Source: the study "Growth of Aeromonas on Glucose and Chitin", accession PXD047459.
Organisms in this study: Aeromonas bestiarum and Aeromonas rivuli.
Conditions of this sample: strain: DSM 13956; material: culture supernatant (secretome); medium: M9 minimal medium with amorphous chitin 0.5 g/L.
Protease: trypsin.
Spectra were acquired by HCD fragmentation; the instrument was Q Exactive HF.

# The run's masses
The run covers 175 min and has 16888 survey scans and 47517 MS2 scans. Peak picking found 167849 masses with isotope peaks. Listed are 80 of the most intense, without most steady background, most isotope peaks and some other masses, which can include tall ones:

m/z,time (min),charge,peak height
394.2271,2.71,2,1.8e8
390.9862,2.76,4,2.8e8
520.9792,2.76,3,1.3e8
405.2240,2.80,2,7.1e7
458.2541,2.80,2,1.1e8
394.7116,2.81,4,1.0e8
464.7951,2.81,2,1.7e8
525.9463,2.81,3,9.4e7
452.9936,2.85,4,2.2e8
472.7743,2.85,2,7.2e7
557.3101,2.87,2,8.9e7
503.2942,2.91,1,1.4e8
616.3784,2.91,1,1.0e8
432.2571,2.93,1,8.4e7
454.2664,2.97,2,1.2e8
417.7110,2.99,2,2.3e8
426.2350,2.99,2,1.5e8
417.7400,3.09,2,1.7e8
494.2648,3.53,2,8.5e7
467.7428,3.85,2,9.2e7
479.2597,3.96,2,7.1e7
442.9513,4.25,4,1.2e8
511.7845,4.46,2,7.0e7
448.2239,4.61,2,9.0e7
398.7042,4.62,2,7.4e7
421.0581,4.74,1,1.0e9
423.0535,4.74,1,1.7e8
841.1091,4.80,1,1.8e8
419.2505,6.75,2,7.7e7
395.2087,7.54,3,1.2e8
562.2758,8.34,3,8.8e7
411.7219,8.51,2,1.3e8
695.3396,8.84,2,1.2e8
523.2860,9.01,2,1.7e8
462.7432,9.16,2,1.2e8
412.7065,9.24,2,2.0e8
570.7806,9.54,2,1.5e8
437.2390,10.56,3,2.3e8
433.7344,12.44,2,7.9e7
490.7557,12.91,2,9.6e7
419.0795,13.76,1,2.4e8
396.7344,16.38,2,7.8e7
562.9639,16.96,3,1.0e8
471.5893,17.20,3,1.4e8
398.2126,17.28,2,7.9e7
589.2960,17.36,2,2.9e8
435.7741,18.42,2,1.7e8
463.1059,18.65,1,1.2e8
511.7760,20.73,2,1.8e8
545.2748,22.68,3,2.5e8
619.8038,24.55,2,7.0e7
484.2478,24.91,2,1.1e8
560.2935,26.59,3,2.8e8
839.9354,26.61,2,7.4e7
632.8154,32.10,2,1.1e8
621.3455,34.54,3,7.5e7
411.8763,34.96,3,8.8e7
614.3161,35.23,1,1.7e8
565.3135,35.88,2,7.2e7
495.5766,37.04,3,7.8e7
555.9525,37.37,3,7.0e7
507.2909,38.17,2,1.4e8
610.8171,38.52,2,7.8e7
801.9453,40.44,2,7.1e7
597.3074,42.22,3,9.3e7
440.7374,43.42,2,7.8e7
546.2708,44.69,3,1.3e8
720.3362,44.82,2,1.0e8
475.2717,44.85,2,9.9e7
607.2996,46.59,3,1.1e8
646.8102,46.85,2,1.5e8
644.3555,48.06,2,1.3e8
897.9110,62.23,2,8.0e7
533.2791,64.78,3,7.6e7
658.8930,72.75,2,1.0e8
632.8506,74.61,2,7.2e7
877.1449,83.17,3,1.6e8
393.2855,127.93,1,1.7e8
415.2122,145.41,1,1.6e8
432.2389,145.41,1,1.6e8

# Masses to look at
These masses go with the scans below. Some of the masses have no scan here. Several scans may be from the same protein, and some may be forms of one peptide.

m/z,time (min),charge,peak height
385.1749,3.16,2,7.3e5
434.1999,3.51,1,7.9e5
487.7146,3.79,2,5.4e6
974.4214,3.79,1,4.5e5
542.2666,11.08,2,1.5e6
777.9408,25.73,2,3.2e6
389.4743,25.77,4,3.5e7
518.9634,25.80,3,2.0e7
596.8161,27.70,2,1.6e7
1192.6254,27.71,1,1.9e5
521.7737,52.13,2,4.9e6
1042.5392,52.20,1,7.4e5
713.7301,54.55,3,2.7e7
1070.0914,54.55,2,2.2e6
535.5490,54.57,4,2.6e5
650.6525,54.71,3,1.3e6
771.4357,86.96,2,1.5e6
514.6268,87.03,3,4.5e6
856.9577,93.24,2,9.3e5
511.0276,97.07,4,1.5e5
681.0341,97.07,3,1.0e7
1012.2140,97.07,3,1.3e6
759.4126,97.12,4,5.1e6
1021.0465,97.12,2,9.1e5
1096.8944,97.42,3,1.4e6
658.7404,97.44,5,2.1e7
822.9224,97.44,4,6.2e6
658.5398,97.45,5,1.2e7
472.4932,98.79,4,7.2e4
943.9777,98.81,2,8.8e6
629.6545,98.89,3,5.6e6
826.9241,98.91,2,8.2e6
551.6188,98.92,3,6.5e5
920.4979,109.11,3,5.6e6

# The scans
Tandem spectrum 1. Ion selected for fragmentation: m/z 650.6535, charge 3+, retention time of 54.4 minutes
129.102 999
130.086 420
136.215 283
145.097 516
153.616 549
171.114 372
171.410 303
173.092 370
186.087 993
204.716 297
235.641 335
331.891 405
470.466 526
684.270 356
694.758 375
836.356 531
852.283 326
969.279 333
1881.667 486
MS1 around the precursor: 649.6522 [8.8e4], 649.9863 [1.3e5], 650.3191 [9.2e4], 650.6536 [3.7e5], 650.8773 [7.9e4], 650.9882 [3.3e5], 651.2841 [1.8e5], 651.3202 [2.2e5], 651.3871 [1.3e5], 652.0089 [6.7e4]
Hits: no peptide assigned

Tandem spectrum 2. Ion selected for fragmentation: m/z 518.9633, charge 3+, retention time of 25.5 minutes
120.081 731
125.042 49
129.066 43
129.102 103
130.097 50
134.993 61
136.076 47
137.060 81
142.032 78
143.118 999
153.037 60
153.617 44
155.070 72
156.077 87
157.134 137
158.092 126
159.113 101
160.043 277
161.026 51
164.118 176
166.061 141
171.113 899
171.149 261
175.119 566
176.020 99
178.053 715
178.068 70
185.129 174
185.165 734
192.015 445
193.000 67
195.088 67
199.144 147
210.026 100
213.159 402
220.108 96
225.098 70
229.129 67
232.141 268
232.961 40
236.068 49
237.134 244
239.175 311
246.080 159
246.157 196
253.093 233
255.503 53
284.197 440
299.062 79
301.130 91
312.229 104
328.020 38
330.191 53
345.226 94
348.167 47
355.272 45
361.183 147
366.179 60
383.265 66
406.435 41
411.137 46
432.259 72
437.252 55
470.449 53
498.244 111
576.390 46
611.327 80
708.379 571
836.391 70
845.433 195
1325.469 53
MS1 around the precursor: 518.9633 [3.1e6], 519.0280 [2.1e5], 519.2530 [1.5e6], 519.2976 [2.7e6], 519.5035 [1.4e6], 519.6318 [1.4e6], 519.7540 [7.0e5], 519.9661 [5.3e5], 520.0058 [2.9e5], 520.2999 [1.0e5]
Hits:
#1 VALVVIDHPLHGER, 0.99
Annotation:
* 143.118 = a2
* 158.092 = y1-NH3
* 171.113 = b2
* 175.119 = y1
* 284.197 = b3
* 312.229 = internal LVV
* 355.272 = a4
* 361.183 = y3
* 366.179 = internal IDH
* 383.265 = b4
* 498.244 = y4
* 611.327 = y5
* 708.379 = y6
* 845.433 = y7

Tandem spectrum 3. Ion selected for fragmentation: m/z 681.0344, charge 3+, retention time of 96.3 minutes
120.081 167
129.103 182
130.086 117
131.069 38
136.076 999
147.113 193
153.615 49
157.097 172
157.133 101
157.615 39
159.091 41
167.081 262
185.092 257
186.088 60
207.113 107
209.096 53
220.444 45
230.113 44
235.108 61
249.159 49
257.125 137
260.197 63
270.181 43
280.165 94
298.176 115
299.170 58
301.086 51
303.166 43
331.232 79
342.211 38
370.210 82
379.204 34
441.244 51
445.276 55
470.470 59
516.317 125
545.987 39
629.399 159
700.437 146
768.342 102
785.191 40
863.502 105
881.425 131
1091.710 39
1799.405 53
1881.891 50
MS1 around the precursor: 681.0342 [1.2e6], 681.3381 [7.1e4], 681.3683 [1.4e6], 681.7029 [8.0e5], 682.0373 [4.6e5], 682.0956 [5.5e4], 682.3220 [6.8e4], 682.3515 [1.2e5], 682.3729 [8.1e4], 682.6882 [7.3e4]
Hits:
#1 TQSWHGAIPSLYAIANALK, 0.99
Annotation:
* 129.103 = y1-H2O
* 130.086 = y1-NH3
* 136.076 = immonium Y
* 147.113 = y1
* 157.097 = internal PS-CO
* 159.091 = immonium W
* 167.081 = internal PS-H2O
* 185.092 = internal PS
* 186.088 = internal AN
* 207.113 = internal YA-CO
* 230.113 = b2
* 235.108 = internal YA
* 257.125 = internal ANA
* 260.197 = y2
* 280.165 = internal IPS-H2O
* 298.176 = internal IPS
* 299.170 = internal IAN
* 331.232 = y3
* 342.211 = y7-NH3++
* 370.210 = internal AIAN
* 445.276 = y4
* 516.317 = y5
* 629.399 = y6
* 700.437 = y7
* 768.342 = b7
* 863.502 = y8
* 881.425 = b8

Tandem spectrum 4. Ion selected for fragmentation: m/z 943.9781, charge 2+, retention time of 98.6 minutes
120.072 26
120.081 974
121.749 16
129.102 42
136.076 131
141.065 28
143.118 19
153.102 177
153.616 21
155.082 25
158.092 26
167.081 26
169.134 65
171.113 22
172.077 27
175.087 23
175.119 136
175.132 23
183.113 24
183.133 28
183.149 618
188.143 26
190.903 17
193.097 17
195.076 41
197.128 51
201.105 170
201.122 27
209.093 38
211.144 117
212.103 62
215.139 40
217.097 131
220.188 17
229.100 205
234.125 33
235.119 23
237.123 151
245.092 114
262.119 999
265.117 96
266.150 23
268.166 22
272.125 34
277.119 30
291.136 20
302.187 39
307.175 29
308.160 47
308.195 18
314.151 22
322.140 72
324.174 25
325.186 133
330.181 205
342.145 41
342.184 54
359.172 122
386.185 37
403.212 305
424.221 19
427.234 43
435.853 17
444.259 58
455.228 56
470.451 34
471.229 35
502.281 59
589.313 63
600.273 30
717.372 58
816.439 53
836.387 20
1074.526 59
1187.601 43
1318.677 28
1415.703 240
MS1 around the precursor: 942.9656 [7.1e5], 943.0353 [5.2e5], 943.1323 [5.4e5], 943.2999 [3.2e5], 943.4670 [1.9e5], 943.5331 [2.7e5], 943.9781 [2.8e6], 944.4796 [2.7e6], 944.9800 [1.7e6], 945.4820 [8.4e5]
Hits:
#1 FNPLPMLEEVQSVPMR, 0.99
Annotation:
* 120.081 = immonium F
* 158.092 = y1-NH3
* 169.134 = internal VP-CO
* 175.119 = y1
* 183.149 = internal PL-CO
* 197.128 = internal VP
* 201.105 = internal PM-CO
* 211.144 = internal PL
* 212.103 = internal NP
* 229.100 = internal PM
* 234.125 = a2
* 245.092 = b2-NH3
* 262.119 = b2
* 308.195 = internal PLP
* 325.186 = internal NPL
* 342.145 = b3-NH3
* 342.184 = internal LPM
* 359.172 = b3
* 386.185 = y3-NH3
* 403.212 = y3
* 455.228 = b4-NH3
* 471.229 = internal PMLE
* 502.281 = y4
* 589.313 = y5
* 600.273 = internal PMLEE
* 717.372 = y6
* 816.439 = y7
* 1074.526 = y9
* 1187.601 = y10
* 1415.703 = y12

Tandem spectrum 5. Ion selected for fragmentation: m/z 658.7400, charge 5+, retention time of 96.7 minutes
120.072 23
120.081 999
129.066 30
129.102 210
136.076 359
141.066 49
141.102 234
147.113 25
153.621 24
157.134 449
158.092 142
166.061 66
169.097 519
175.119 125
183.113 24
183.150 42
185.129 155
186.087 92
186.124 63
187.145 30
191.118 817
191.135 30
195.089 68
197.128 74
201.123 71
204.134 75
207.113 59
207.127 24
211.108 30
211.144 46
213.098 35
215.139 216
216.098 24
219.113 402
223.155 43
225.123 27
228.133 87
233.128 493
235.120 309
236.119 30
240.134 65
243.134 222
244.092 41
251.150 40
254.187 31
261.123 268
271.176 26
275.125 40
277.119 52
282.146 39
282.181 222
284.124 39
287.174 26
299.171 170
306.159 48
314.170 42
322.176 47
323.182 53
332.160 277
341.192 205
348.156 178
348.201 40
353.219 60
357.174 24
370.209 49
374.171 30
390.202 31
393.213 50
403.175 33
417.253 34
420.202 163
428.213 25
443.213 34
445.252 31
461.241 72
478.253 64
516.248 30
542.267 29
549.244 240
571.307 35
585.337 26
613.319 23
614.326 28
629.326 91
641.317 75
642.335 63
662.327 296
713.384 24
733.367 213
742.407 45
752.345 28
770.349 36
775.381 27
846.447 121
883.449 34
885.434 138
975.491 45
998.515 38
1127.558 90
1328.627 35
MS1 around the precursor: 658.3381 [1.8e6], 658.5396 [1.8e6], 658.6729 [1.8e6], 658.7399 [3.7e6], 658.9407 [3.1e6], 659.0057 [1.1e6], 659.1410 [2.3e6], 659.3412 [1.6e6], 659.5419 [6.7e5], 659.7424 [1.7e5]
Hits:
#1 AFELPALPYAINALEPHISQETLEYHHGK as its M+1 isotope, 0.90
Annotation:
* 120.081 = immonium F
* 129.102 = y1-H2O
* 136.076 = immonium Y
* 147.113 = y1
* 186.124 = y2-H2O
* 191.118 = a2
* 204.134 = y2
* 219.113 = b2
* 282.181 = internal LPA
* 299.171 = internal AIN
* 314.170 = internal ALE
* 323.182 = y3-H2O
* 332.160 = internal PYA
* 341.192 = y3
* 348.156 = b3
* 348.201 = internal PHI
* 370.209 = internal AINA
* 390.202 = internal FEL
* 428.213 = internal NALE
* 461.241 = b4
* 478.253 = y4
* 629.326 = b6
* 641.317 = y5
* 742.407 = b7
* 752.345 = y6-H2O
* 770.349 = y6
* 883.449 = y7
* 1328.627 = y11

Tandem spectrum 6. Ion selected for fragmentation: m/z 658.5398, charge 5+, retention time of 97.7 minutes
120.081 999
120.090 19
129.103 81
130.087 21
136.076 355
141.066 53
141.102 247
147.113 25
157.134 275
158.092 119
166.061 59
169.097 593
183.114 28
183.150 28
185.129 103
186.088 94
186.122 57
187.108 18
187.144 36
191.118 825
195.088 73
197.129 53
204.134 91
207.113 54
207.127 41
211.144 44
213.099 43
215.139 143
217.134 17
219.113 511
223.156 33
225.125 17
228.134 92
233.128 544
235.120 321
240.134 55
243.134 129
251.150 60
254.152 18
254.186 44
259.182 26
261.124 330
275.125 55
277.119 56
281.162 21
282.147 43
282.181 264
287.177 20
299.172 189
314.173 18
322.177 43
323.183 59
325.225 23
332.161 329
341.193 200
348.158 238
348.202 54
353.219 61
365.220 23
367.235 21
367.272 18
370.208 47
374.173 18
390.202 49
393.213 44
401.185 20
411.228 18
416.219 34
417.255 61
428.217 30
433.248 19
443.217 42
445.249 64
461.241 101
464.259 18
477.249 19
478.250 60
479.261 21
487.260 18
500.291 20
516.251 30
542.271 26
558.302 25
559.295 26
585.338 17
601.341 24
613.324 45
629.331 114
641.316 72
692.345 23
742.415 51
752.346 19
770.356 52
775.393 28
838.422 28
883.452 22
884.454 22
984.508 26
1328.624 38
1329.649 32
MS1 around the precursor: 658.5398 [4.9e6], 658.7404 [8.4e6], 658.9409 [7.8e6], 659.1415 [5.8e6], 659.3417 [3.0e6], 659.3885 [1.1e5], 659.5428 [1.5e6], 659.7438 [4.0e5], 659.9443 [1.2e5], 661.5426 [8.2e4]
Hits:
#1 AFELPALPYAINALEPHISQETLEYHHGK, 0.99
Annotation:
* 120.081 = immonium F
* 129.103 = y1-H2O
* 130.087 = y1-NH3
* 136.076 = immonium Y
* 147.113 = y1
* 186.122 = y2-H2O
* 187.108 = y2-NH3
* 191.118 = a2
* 204.134 = y2
* 219.113 = b2
* 282.181 = internal LPA
* 299.172 = internal AIN
* 314.173 = internal ALE
* 323.183 = y3-H2O
* 332.161 = internal PYA
* 341.193 = y3
* 348.158 = b3
* 348.202 = internal PHI
* 370.208 = internal AINA
* 390.202 = internal FEL
* 411.228 = internal ELPA
* 428.217 = internal NALE
* 433.248 = a4
* 445.249 = internal ALPY
* 461.241 = b4
* 477.249 = internal LEPH
* 478.250 = y4
* 558.302 = b5
* 629.331 = b6
* 641.316 = y5
* 742.415 = b7
* 752.346 = y6-H2O
* 770.356 = y6
* 838.422 = y14++
* 883.452 = y7
* 884.454 = y7 isotope
* 1328.624 = y11

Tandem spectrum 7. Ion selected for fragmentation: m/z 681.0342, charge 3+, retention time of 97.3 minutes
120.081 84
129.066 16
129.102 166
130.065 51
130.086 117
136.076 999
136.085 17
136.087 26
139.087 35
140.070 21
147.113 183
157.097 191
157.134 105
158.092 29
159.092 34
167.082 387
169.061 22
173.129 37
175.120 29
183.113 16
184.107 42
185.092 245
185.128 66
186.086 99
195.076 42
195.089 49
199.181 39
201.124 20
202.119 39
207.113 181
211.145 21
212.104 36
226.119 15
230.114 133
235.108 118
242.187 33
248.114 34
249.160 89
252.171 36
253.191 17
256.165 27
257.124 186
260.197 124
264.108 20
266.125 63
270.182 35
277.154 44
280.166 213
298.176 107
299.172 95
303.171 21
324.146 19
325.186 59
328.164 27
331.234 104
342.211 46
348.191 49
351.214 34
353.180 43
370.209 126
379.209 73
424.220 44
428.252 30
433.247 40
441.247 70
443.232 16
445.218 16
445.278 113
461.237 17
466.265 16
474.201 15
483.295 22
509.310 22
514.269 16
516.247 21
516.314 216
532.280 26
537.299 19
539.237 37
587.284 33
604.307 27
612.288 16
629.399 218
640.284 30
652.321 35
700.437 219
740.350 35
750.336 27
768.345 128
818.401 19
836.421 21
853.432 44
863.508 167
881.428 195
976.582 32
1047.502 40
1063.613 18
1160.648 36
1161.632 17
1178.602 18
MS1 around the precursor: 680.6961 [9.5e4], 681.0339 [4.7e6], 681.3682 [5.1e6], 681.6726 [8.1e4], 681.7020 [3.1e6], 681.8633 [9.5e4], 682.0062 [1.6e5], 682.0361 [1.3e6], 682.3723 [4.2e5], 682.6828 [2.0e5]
Same precursor as scan 3. Recurring here: scan 3's y1, y2, y3, y4, y5, y6, y7 and y8.
Hits:
#1 TQSWHGAIPSLYAIANALK, 0.99
Annotation:
* 129.066 = internal GA
* 129.102 = y1-H2O
* 130.086 = y1-NH3
* 136.076 = immonium Y
* 147.113 = y1
* 157.097 = internal PS-CO
* 157.134 = internal AI-CO
* 158.092 = internal AN-CO
* 159.092 = immonium W
* 167.082 = internal PS-H2O
* 173.129 = internal SL-CO
* 183.113 = internal SL-H2O
* 185.092 = internal PS
* 185.128 = internal AI
* 186.086 = internal AN
* 195.089 = internal HG
* 201.124 = internal SL
* 202.119 = a2
* 207.113 = internal YA-CO
* 211.145 = internal IP
* 212.104 = b2-H2O
* 230.114 = b2
* 235.108 = internal YA
* 242.187 = y2-H2O
* 249.160 = internal LY-CO
* 256.165 = internal AIA
* 257.124 = internal ANA
* 260.197 = y2
* 266.125 = internal HGA
* 277.154 = internal LY
* 280.166 = internal IPS-H2O
* 298.176 = internal IPS
* 299.172 = internal IAN
* 324.146 = internal WH
* 331.234 = y3
* 342.211 = y7-NH3++
* 348.191 = internal LYA
* 370.209 = internal AIAN
* 379.209 = internal HGAI
* 428.252 = y4-NH3
* 445.278 = y4
* 461.237 = internal PSLY
* 516.314 = y5
* 532.280 = internal PSLYA
* 539.237 = internal QSWH
* 612.288 = a5
* 629.399 = y6
* 640.284 = b5
* 700.437 = y7
* 740.350 = a7
* 750.336 = b7-H2O
* 768.345 = b7
* 853.432 = a8
* 863.508 = y8
* 881.428 = b8
* 976.582 = y9
* 1047.502 = b10-H2O
* 1063.613 = y10
* 1178.602 = b11

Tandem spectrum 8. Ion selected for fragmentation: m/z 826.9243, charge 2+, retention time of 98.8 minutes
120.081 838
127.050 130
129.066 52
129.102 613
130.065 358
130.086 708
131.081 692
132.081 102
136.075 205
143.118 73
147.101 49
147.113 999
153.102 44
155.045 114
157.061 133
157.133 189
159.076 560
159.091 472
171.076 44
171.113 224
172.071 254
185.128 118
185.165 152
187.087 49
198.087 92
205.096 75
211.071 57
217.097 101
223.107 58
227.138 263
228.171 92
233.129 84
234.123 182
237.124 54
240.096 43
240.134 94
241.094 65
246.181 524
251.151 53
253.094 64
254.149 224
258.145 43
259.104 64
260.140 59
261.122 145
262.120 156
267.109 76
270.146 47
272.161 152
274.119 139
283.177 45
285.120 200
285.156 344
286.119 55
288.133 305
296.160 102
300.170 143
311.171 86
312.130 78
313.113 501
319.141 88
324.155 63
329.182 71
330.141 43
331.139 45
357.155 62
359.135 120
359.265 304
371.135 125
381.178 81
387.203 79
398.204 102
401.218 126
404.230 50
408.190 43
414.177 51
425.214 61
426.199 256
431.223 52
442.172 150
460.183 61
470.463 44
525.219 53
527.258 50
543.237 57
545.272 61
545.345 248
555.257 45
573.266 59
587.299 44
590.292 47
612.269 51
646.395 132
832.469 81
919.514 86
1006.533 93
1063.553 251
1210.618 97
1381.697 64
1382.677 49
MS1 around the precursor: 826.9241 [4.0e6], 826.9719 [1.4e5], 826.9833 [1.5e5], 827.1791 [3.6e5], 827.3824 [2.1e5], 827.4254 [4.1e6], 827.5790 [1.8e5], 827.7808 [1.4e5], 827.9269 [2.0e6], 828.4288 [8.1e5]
Hits:
#1 SAIGNFGSSWTWLVK, 0.99
Annotation:
* 120.081 = immonium F
* 129.102 = y1-H2O
* 130.086 = y1-NH3
* 131.081 = a2
* 143.118 = internal IG-CO
* 147.113 = y1
* 157.133 = internal AI-CO
* 159.076 = b2
* 159.091 = immonium W
* 171.113 = internal IG
* 172.071 = internal GN
* 185.128 = internal AI
* 205.096 = internal FG
* 228.171 = y2-H2O
* 234.123 = internal NF-CO
* 246.181 = y2
* 254.149 = b3-H2O
* 260.140 = internal WT-CO
* 262.120 = internal NF
* 272.161 = b3
* 274.119 = internal SW
* 285.156 = internal IGN
* 288.133 = internal WT
* 300.170 = internal WL
* 311.171 = b4-H2O
* 319.141 = internal GNF
* 329.182 = b4
* 359.265 = y3
* 401.218 = internal TWL
* 425.214 = b5-H2O
* 426.199 = b5-NH3
* 545.345 = y4
* 573.266 = b6-NH3
* 587.299 = internal WTWL
* 590.292 = b6
* 646.395 = y5
* 832.469 = y6
* 919.514 = y7
* 1006.533 = y8
* 1063.553 = y9
* 1210.618 = y10
* 1381.697 = y12

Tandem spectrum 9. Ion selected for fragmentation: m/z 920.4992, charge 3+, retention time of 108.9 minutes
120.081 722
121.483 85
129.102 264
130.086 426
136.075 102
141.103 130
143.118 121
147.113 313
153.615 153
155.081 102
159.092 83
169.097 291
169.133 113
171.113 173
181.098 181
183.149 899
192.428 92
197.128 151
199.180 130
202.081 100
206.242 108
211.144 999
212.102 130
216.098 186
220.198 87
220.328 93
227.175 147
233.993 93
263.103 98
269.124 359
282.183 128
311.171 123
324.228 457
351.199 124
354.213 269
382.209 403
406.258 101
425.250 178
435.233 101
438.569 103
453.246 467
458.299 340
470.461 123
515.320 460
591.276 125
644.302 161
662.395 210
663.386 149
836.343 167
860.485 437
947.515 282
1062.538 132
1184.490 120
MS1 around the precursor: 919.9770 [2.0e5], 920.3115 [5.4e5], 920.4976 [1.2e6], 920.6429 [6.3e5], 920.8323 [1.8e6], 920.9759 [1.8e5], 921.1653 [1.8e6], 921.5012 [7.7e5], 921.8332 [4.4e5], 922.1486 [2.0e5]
Hits:
#1 FDTGGLAM[+15.9949]PGGGIAPLLLN[+0.9840]SPTFGPTIK, 0.40
#2 FDTGGLAM[+15.9949]PGGGIAPLLLNSPTFGPTIK as its M+1 isotope, 0.35
#3 FDTGGLAMP[+15.9949]GGGIAPLLLNSPTFGPTIK as its M+1 isotope, 0.15
Annotation, taking the likeliest candidate:
* 120.081 = immonium F
* 129.102 = y1-H2O
* 130.086 = y1-NH3
* 147.113 = y1
* 212.102 = internal PGG
* 216.098 = internal TGG
* 263.103 = b2
* 269.124 = internal PGGG
* 282.183 = internal IAP
* 324.228 = internal PLL
* 382.209 = internal PGGGI
* 453.246 = internal PGGGIA
* 458.299 = y4
* 515.320 = y5
* 591.276 = b6
* 644.302 = b7-H2O
* 662.395 = y6
* 860.485 = y8
* 947.515 = y9
* 1062.538 = y10

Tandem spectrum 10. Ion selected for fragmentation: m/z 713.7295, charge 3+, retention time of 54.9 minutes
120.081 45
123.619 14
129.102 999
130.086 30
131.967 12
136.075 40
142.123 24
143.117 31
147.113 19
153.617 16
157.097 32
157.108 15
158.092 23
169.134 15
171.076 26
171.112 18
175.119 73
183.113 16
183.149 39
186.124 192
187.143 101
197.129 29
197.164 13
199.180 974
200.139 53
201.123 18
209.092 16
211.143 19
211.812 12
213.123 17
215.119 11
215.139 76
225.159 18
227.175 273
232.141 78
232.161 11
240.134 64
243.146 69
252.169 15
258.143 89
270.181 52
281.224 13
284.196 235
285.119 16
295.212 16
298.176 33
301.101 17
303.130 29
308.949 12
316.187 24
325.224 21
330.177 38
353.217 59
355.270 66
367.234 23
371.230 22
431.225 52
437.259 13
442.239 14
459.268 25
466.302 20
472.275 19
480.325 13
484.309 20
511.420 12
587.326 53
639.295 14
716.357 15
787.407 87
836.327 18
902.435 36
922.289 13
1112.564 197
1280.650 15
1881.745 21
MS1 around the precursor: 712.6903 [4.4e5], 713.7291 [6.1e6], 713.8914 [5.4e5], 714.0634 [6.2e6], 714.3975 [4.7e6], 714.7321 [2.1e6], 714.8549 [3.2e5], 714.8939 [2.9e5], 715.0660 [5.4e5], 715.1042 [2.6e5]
Hits:
#1 LIGVTLTSGGKPLDAEQNIGR, 0.99
Annotation:
* 129.102 = internal GV-CO
* 143.117 = internal IG-CO
* 157.097 = internal GV
* 157.108 = y1-H2O
* 158.092 = y1-NH3
* 171.112 = internal IG
* 175.119 = y1
* 183.113 = internal VT-H2O
* 183.149 = internal PL-CO
* 186.124 = internal GK
* 187.143 = internal TL-CO
* 197.129 = internal TL-H2O
* 199.180 = a2
* 201.123 = internal VT
* 211.143 = internal PL
* 215.139 = internal TL
* 227.175 = b2
* 232.141 = y2
* 240.134 = internal GVT-H2O
* 243.146 = internal GGK
* 258.143 = internal GVT
* 270.181 = internal IGV
* 284.196 = b3
* 298.176 = internal TLT-H2O
* 303.130 = internal TSGG
* 316.187 = internal TLT
* 330.177 = internal SGGK
* 371.230 = internal IGVT
* 442.239 = y4-NH3
* 459.268 = y4
* 466.302 = b5-H2O
* 484.309 = b5
* 587.326 = y5
* 716.357 = y6
* 787.407 = y7
* 902.435 = y8
* 1112.564 = y10
* 1280.650 = y12-NH3

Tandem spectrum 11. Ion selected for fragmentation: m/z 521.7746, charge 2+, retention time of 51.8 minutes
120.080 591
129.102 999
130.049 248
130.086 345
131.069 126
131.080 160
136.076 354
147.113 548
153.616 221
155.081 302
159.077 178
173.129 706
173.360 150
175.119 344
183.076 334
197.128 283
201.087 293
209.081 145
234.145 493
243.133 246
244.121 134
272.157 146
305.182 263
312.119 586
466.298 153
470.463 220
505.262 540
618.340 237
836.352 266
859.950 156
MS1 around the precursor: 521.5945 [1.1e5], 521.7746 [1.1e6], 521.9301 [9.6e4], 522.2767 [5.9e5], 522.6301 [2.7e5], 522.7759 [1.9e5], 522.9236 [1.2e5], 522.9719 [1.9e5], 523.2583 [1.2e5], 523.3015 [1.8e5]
Hits:
#1 [-17.0265]-QAELLAEASK, 0.98
Annotation:
* 129.102 = y1-H2O
* 130.086 = y1-NH3
* 147.113 = y1
* 155.081 = a2
* 183.076 = b2
* 234.145 = y2
* 305.182 = y3
* 312.119 = b3
* 505.262 = y5
* 618.340 = y6

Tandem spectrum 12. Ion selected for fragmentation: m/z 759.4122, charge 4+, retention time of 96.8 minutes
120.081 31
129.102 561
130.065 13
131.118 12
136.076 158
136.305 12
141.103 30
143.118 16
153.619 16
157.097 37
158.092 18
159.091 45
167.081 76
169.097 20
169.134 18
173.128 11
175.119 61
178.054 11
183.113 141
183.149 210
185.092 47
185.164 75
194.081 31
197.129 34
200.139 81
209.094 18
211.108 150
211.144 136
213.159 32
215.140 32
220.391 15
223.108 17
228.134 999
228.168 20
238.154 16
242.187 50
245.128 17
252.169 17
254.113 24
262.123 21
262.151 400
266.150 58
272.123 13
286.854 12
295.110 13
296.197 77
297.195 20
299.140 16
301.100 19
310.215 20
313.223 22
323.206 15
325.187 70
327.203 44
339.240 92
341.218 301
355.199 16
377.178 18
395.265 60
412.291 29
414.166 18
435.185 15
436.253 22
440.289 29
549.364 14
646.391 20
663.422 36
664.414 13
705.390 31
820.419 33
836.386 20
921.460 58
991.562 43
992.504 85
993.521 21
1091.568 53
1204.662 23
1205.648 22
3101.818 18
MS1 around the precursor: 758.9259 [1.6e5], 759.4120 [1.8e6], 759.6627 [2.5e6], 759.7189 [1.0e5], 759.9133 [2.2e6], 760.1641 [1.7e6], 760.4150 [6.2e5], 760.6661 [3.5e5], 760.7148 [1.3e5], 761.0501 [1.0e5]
Hits:
#1 LNLVPLKPLNPSSYYMIVATDSLKDSR, 0.99
Annotation:
* 136.076 = immonium Y
* 157.097 = internal PS-CO
* 158.092 = y1-NH3
* 167.081 = internal PS-H2O
* 169.097 = y4+++
* 169.134 = internal VP-CO
* 175.119 = y1
* 183.149 = internal PL-CO
* 185.092 = internal PS
* 185.164 = internal LV-CO
* 197.129 = internal VP
* 200.139 = a2
* 211.108 = b2-NH3
* 211.144 = internal PL
* 213.159 = internal LV
* 228.134 = b2
* 242.187 = internal LK
* 245.128 = y2-NH3
* 254.113 = internal PSS-H2O
* 262.151 = y2
* 272.123 = internal PSS
* 295.110 = internal YM
* 310.215 = internal LVP
* 313.223 = a3
* 323.206 = b3-H2O
* 325.187 = internal PLN
* 327.203 = internal NLV
* 339.240 = internal PLK
* 341.218 = b3
* 377.178 = y3
* 412.291 = a4
* 414.166 = internal SYY
* 435.185 = internal PSSY
* 440.289 = b4
* 663.422 = internal PLKPLN
* 705.390 = y6
* 820.419 = y7
* 921.460 = y8
* 992.504 = y9
* 1091.568 = y10
* 1204.662 = y11

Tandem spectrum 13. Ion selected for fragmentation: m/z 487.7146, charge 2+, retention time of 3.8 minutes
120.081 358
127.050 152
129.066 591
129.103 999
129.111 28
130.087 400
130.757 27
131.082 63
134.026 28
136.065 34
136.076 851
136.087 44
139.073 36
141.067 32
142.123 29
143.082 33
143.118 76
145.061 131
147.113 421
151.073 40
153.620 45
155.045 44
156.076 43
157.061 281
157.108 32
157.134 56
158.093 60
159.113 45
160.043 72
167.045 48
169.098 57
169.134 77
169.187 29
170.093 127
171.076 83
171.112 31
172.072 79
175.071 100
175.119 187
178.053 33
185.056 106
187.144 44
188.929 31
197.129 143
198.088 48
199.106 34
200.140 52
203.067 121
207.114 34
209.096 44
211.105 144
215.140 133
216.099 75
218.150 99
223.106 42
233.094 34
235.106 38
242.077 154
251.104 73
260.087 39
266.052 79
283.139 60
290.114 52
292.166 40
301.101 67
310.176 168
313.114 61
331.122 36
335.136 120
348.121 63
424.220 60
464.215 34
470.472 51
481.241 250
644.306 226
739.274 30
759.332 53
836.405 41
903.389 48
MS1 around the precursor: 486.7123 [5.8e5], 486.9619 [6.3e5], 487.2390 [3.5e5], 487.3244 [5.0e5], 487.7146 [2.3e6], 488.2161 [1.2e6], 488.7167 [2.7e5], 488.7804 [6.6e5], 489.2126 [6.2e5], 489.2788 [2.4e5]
Hits:
#1 AGSDYGNYK, 0.99
Annotation:
* 129.066 = b2
* 129.103 = y1-H2O
* 130.087 = y1-NH3
* 136.076 = immonium Y
* 147.113 = y1
* 198.088 = b3-H2O
* 216.099 = b3
* 242.077 = internal GSD-H2O
* 260.087 = internal GSD
* 292.166 = y2-H2O
* 310.176 = y2
* 313.114 = b4-H2O
* 331.122 = b4
* 335.136 = internal YGN
* 424.220 = y3
* 464.215 = y4-NH3
* 481.241 = y4
* 644.306 = y5
* 759.332 = y6
* 903.389 = y8

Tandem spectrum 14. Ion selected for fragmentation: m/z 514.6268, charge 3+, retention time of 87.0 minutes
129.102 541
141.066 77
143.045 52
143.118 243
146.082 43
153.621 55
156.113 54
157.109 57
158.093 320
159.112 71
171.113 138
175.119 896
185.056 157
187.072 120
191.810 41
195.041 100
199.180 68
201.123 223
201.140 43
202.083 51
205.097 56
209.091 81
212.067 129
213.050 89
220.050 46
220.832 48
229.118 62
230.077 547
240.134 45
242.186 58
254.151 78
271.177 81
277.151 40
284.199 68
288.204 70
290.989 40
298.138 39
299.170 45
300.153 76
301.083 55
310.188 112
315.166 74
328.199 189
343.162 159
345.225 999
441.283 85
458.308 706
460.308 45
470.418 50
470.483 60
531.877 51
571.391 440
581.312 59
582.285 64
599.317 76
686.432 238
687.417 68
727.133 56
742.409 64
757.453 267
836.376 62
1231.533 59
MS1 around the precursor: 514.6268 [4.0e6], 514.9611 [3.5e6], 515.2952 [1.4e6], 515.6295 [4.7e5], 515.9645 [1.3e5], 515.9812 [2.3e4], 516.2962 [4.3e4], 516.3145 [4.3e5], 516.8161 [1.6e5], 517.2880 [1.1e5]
Hits:
#1 DNLKQSVADLLGLR, 0.99
Annotation:
* 143.118 = internal VA-CO
* 157.109 = y1-H2O
* 158.093 = y1-NH3
* 171.113 = internal VA
* 175.119 = y1
* 187.072 = internal AD
* 201.123 = internal DL-CO
* 202.083 = a2
* 212.067 = b2-H2O
* 213.050 = b2-NH3
* 229.118 = internal DL
* 230.077 = b2
* 242.186 = internal LK
* 271.177 = y2-NH3
* 284.199 = internal LLG
* 288.204 = y2
* 300.153 = internal ADL
* 315.166 = a3
* 328.199 = y3-NH3
* 343.162 = b3
* 345.225 = y3
* 441.283 = y4-NH3
* 458.308 = y4
* 571.391 = y5
* 581.312 = b5-H2O
* 582.285 = b5-NH3
* 599.317 = b5
* 757.453 = y7

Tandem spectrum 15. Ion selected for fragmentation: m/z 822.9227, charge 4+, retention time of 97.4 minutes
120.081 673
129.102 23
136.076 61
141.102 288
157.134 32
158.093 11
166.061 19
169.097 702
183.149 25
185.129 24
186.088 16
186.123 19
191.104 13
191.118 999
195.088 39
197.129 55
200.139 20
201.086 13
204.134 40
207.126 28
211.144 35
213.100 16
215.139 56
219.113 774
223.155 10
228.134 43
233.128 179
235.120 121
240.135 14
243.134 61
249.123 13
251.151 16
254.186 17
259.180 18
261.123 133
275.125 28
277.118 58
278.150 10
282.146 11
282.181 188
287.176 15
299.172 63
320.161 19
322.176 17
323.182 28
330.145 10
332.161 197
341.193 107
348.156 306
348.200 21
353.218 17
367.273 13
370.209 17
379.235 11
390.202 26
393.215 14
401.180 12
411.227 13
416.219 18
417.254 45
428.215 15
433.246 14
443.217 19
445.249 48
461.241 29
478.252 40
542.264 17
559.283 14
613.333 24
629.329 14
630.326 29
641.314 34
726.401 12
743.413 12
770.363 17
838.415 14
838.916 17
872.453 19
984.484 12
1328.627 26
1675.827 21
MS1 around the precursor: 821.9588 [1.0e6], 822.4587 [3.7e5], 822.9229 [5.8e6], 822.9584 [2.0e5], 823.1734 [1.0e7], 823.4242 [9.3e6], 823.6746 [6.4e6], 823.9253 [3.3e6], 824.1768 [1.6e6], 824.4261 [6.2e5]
The same neutral mass as scan 6, in a different charge state and at about the same time. The peaks in common include that scan's b6, y2, y3, y4, y5, y6, y11 and y14++.
Hits:
#1 AFELPALPYAINALEPHISQETLEYHHGK, 0.90
Annotation:
* 120.081 = immonium F
* 129.102 = y1-H2O
* 136.076 = immonium Y
* 141.102 = internal PA-CO
* 157.134 = internal AL-CO
* 158.093 = internal NA-CO
* 169.097 = internal PA
* 183.149 = internal LP-CO
* 185.129 = internal AL
* 186.088 = internal NA
* 186.123 = y2-H2O
* 191.118 = a2
* 195.088 = internal HG
* 197.129 = internal TL-H2O
* 200.139 = internal IN-CO
* 204.134 = y2
* 207.126 = internal PH-CO
* 211.144 = internal LP
* 215.139 = internal TL
* 219.113 = b2
* 223.155 = internal HI-CO
* 228.134 = internal IN
* 233.128 = internal PY-CO
* 235.120 = internal PH
* 243.134 = internal EL
* 249.123 = internal FE-CO
* 251.151 = internal HI
* 261.123 = internal PY
* 275.125 = internal HH
* 277.118 = internal FE
* 282.181 = internal LPA
* 299.172 = internal AIN
* 320.161 = a3
* 323.182 = y3-H2O
* 330.145 = b3-H2O
* 332.161 = internal PYA
* 341.193 = y3
* 348.156 = b3
* 370.209 = internal AINA
* 379.235 = internal PALP
* 390.202 = internal FEL
* 411.227 = internal ELPA
* 428.215 = internal NALE
* 433.246 = a4
* 461.241 = b4
* 478.252 = y4
* 559.283 = y14+++
* 613.333 = internal PALPYA
* 629.329 = b6
* 630.326 = internal PYAINA
* 641.314 = y5
* 770.363 = y6
* 838.415 = y14++
* 838.916 = y14++ isotope
* 984.484 = y8
* 1328.627 = y11
* 1675.827 = y14

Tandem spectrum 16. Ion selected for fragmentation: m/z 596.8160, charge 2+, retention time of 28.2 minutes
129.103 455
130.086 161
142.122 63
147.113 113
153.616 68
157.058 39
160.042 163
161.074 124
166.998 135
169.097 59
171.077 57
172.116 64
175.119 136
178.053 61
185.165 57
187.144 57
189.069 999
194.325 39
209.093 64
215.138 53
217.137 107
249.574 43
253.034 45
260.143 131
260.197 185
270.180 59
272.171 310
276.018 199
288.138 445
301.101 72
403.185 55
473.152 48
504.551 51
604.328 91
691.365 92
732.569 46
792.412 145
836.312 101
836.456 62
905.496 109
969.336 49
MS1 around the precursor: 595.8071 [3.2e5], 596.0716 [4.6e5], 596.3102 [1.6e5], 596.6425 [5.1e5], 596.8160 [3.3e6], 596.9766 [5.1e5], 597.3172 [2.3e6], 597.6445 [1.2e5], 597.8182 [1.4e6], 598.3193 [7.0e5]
Hits:
#1 MGVLTSGSAELK, 0.99
Annotation:
* 129.103 = y1-H2O
* 130.086 = y1-NH3
* 147.113 = y1
* 161.074 = a2
* 187.144 = internal LT-CO
* 189.069 = b2
* 215.138 = internal LT
* 260.143 = a3
* 260.197 = y2
* 270.180 = internal GVL
* 288.138 = b3
* 604.328 = y6
* 691.365 = y7
* 792.412 = y8
* 905.496 = y9

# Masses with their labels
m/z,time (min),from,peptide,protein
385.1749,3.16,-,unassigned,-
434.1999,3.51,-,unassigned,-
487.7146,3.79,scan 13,AGSDYGNYK,Lipase (A0AAW7IJH0)
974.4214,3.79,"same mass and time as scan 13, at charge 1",AGSDYGNYK,Lipase (A0AAW7IJH0)
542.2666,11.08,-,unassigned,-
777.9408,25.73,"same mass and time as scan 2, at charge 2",VALVVIDHPLHGER,Lipase (A0AAW7IJH0)
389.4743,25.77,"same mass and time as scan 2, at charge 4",VALVVIDHPLHGER,Lipase (A0AAW7IJH0)
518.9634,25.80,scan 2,VALVVIDHPLHGER,Lipase (A0AAW7IJH0)
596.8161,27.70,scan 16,MGVLTSGSAELK,Lipase (A0AAW7IJH0)
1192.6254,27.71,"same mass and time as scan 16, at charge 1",MGVLTSGSAELK,Lipase (A0AAW7IJH0)
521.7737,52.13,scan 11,[-17.0265]-QAELLAEASK,Lipase (A0AAW7IJH0)
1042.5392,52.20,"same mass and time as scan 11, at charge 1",[-17.0265]-QAELLAEASK,Lipase (A0AAW7IJH0)
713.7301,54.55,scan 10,LIGVTLTSGGKPLDAEQNIGR,a variant or close relative of Lipase (A0AAW7IJH0)
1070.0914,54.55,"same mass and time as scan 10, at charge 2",LIGVTLTSGGKPLDAEQNIGR,a variant or close relative of Lipase (A0AAW7IJH0)
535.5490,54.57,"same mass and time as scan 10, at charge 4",LIGVTLTSGGKPLDAEQNIGR,a variant or close relative of Lipase (A0AAW7IJH0)
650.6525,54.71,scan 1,unassigned,-
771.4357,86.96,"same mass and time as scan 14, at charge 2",DNLKQSVADLLGLR,Lipase (A0AAW7IJH0)
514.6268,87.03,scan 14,DNLKQSVADLLGLR,Lipase (A0AAW7IJH0)
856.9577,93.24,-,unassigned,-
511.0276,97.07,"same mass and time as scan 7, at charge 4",TQSWHGAIPSLYAIANALK,Lipase (A0AAW7IJH0)
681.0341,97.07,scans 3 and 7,TQSWHGAIPSLYAIANALK,Lipase (A0AAW7IJH0)
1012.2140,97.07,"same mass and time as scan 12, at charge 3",LNLVPLKPLNPSSYYMIVATDSLKDSR,Lipase (A0AAW7IJH0)
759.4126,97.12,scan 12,LNLVPLKPLNPSSYYMIVATDSLKDSR,Lipase (A0AAW7IJH0)
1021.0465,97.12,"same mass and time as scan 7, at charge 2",TQSWHGAIPSLYAIANALK,Lipase (A0AAW7IJH0)
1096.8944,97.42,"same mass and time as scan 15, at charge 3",AFELPALPYAINALEPHISQETLEYHHGK,sodB
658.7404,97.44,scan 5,AFELPALPYAINALEPHISQETLEYHHGK as its M+1 isotope,sodB
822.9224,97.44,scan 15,AFELPALPYAINALEPHISQETLEYHHGK,sodB
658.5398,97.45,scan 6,AFELPALPYAINALEPHISQETLEYHHGK,sodB
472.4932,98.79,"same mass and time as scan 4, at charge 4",FNPLPMLEEVQSVPMR,Lipase (A0AAW7IJH0)
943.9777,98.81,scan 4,FNPLPMLEEVQSVPMR,Lipase (A0AAW7IJH0)
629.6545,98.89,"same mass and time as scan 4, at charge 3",FNPLPMLEEVQSVPMR,Lipase (A0AAW7IJH0)
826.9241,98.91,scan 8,SAIGNFGSSWTWLVK,sodB
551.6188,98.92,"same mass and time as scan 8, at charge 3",SAIGNFGSSWTWLVK,sodB
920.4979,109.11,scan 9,FDTGGLAM[+15.9949]PGGGIAPLLLN[+0.9840]SPTFGPTIK (modification uncertain),Lipase (A0AAW7IJH0)

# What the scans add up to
- Scans 2, 3, 4, 7, 9, 10, 11, 12, 13, 14 and 16: 10 peptides of Lipase (OB959_22850, A0AAW7IJH0, Aeromonas bestiarum) or of its close relatives.
- Scans 5, 6, 8 and 15: 2 peptides of Superoxide dismutase (sodB, A0AAW7HVV5, Aeromonas bestiarum). These scans cover residues 2-30 and 114-128 of its 194 residues.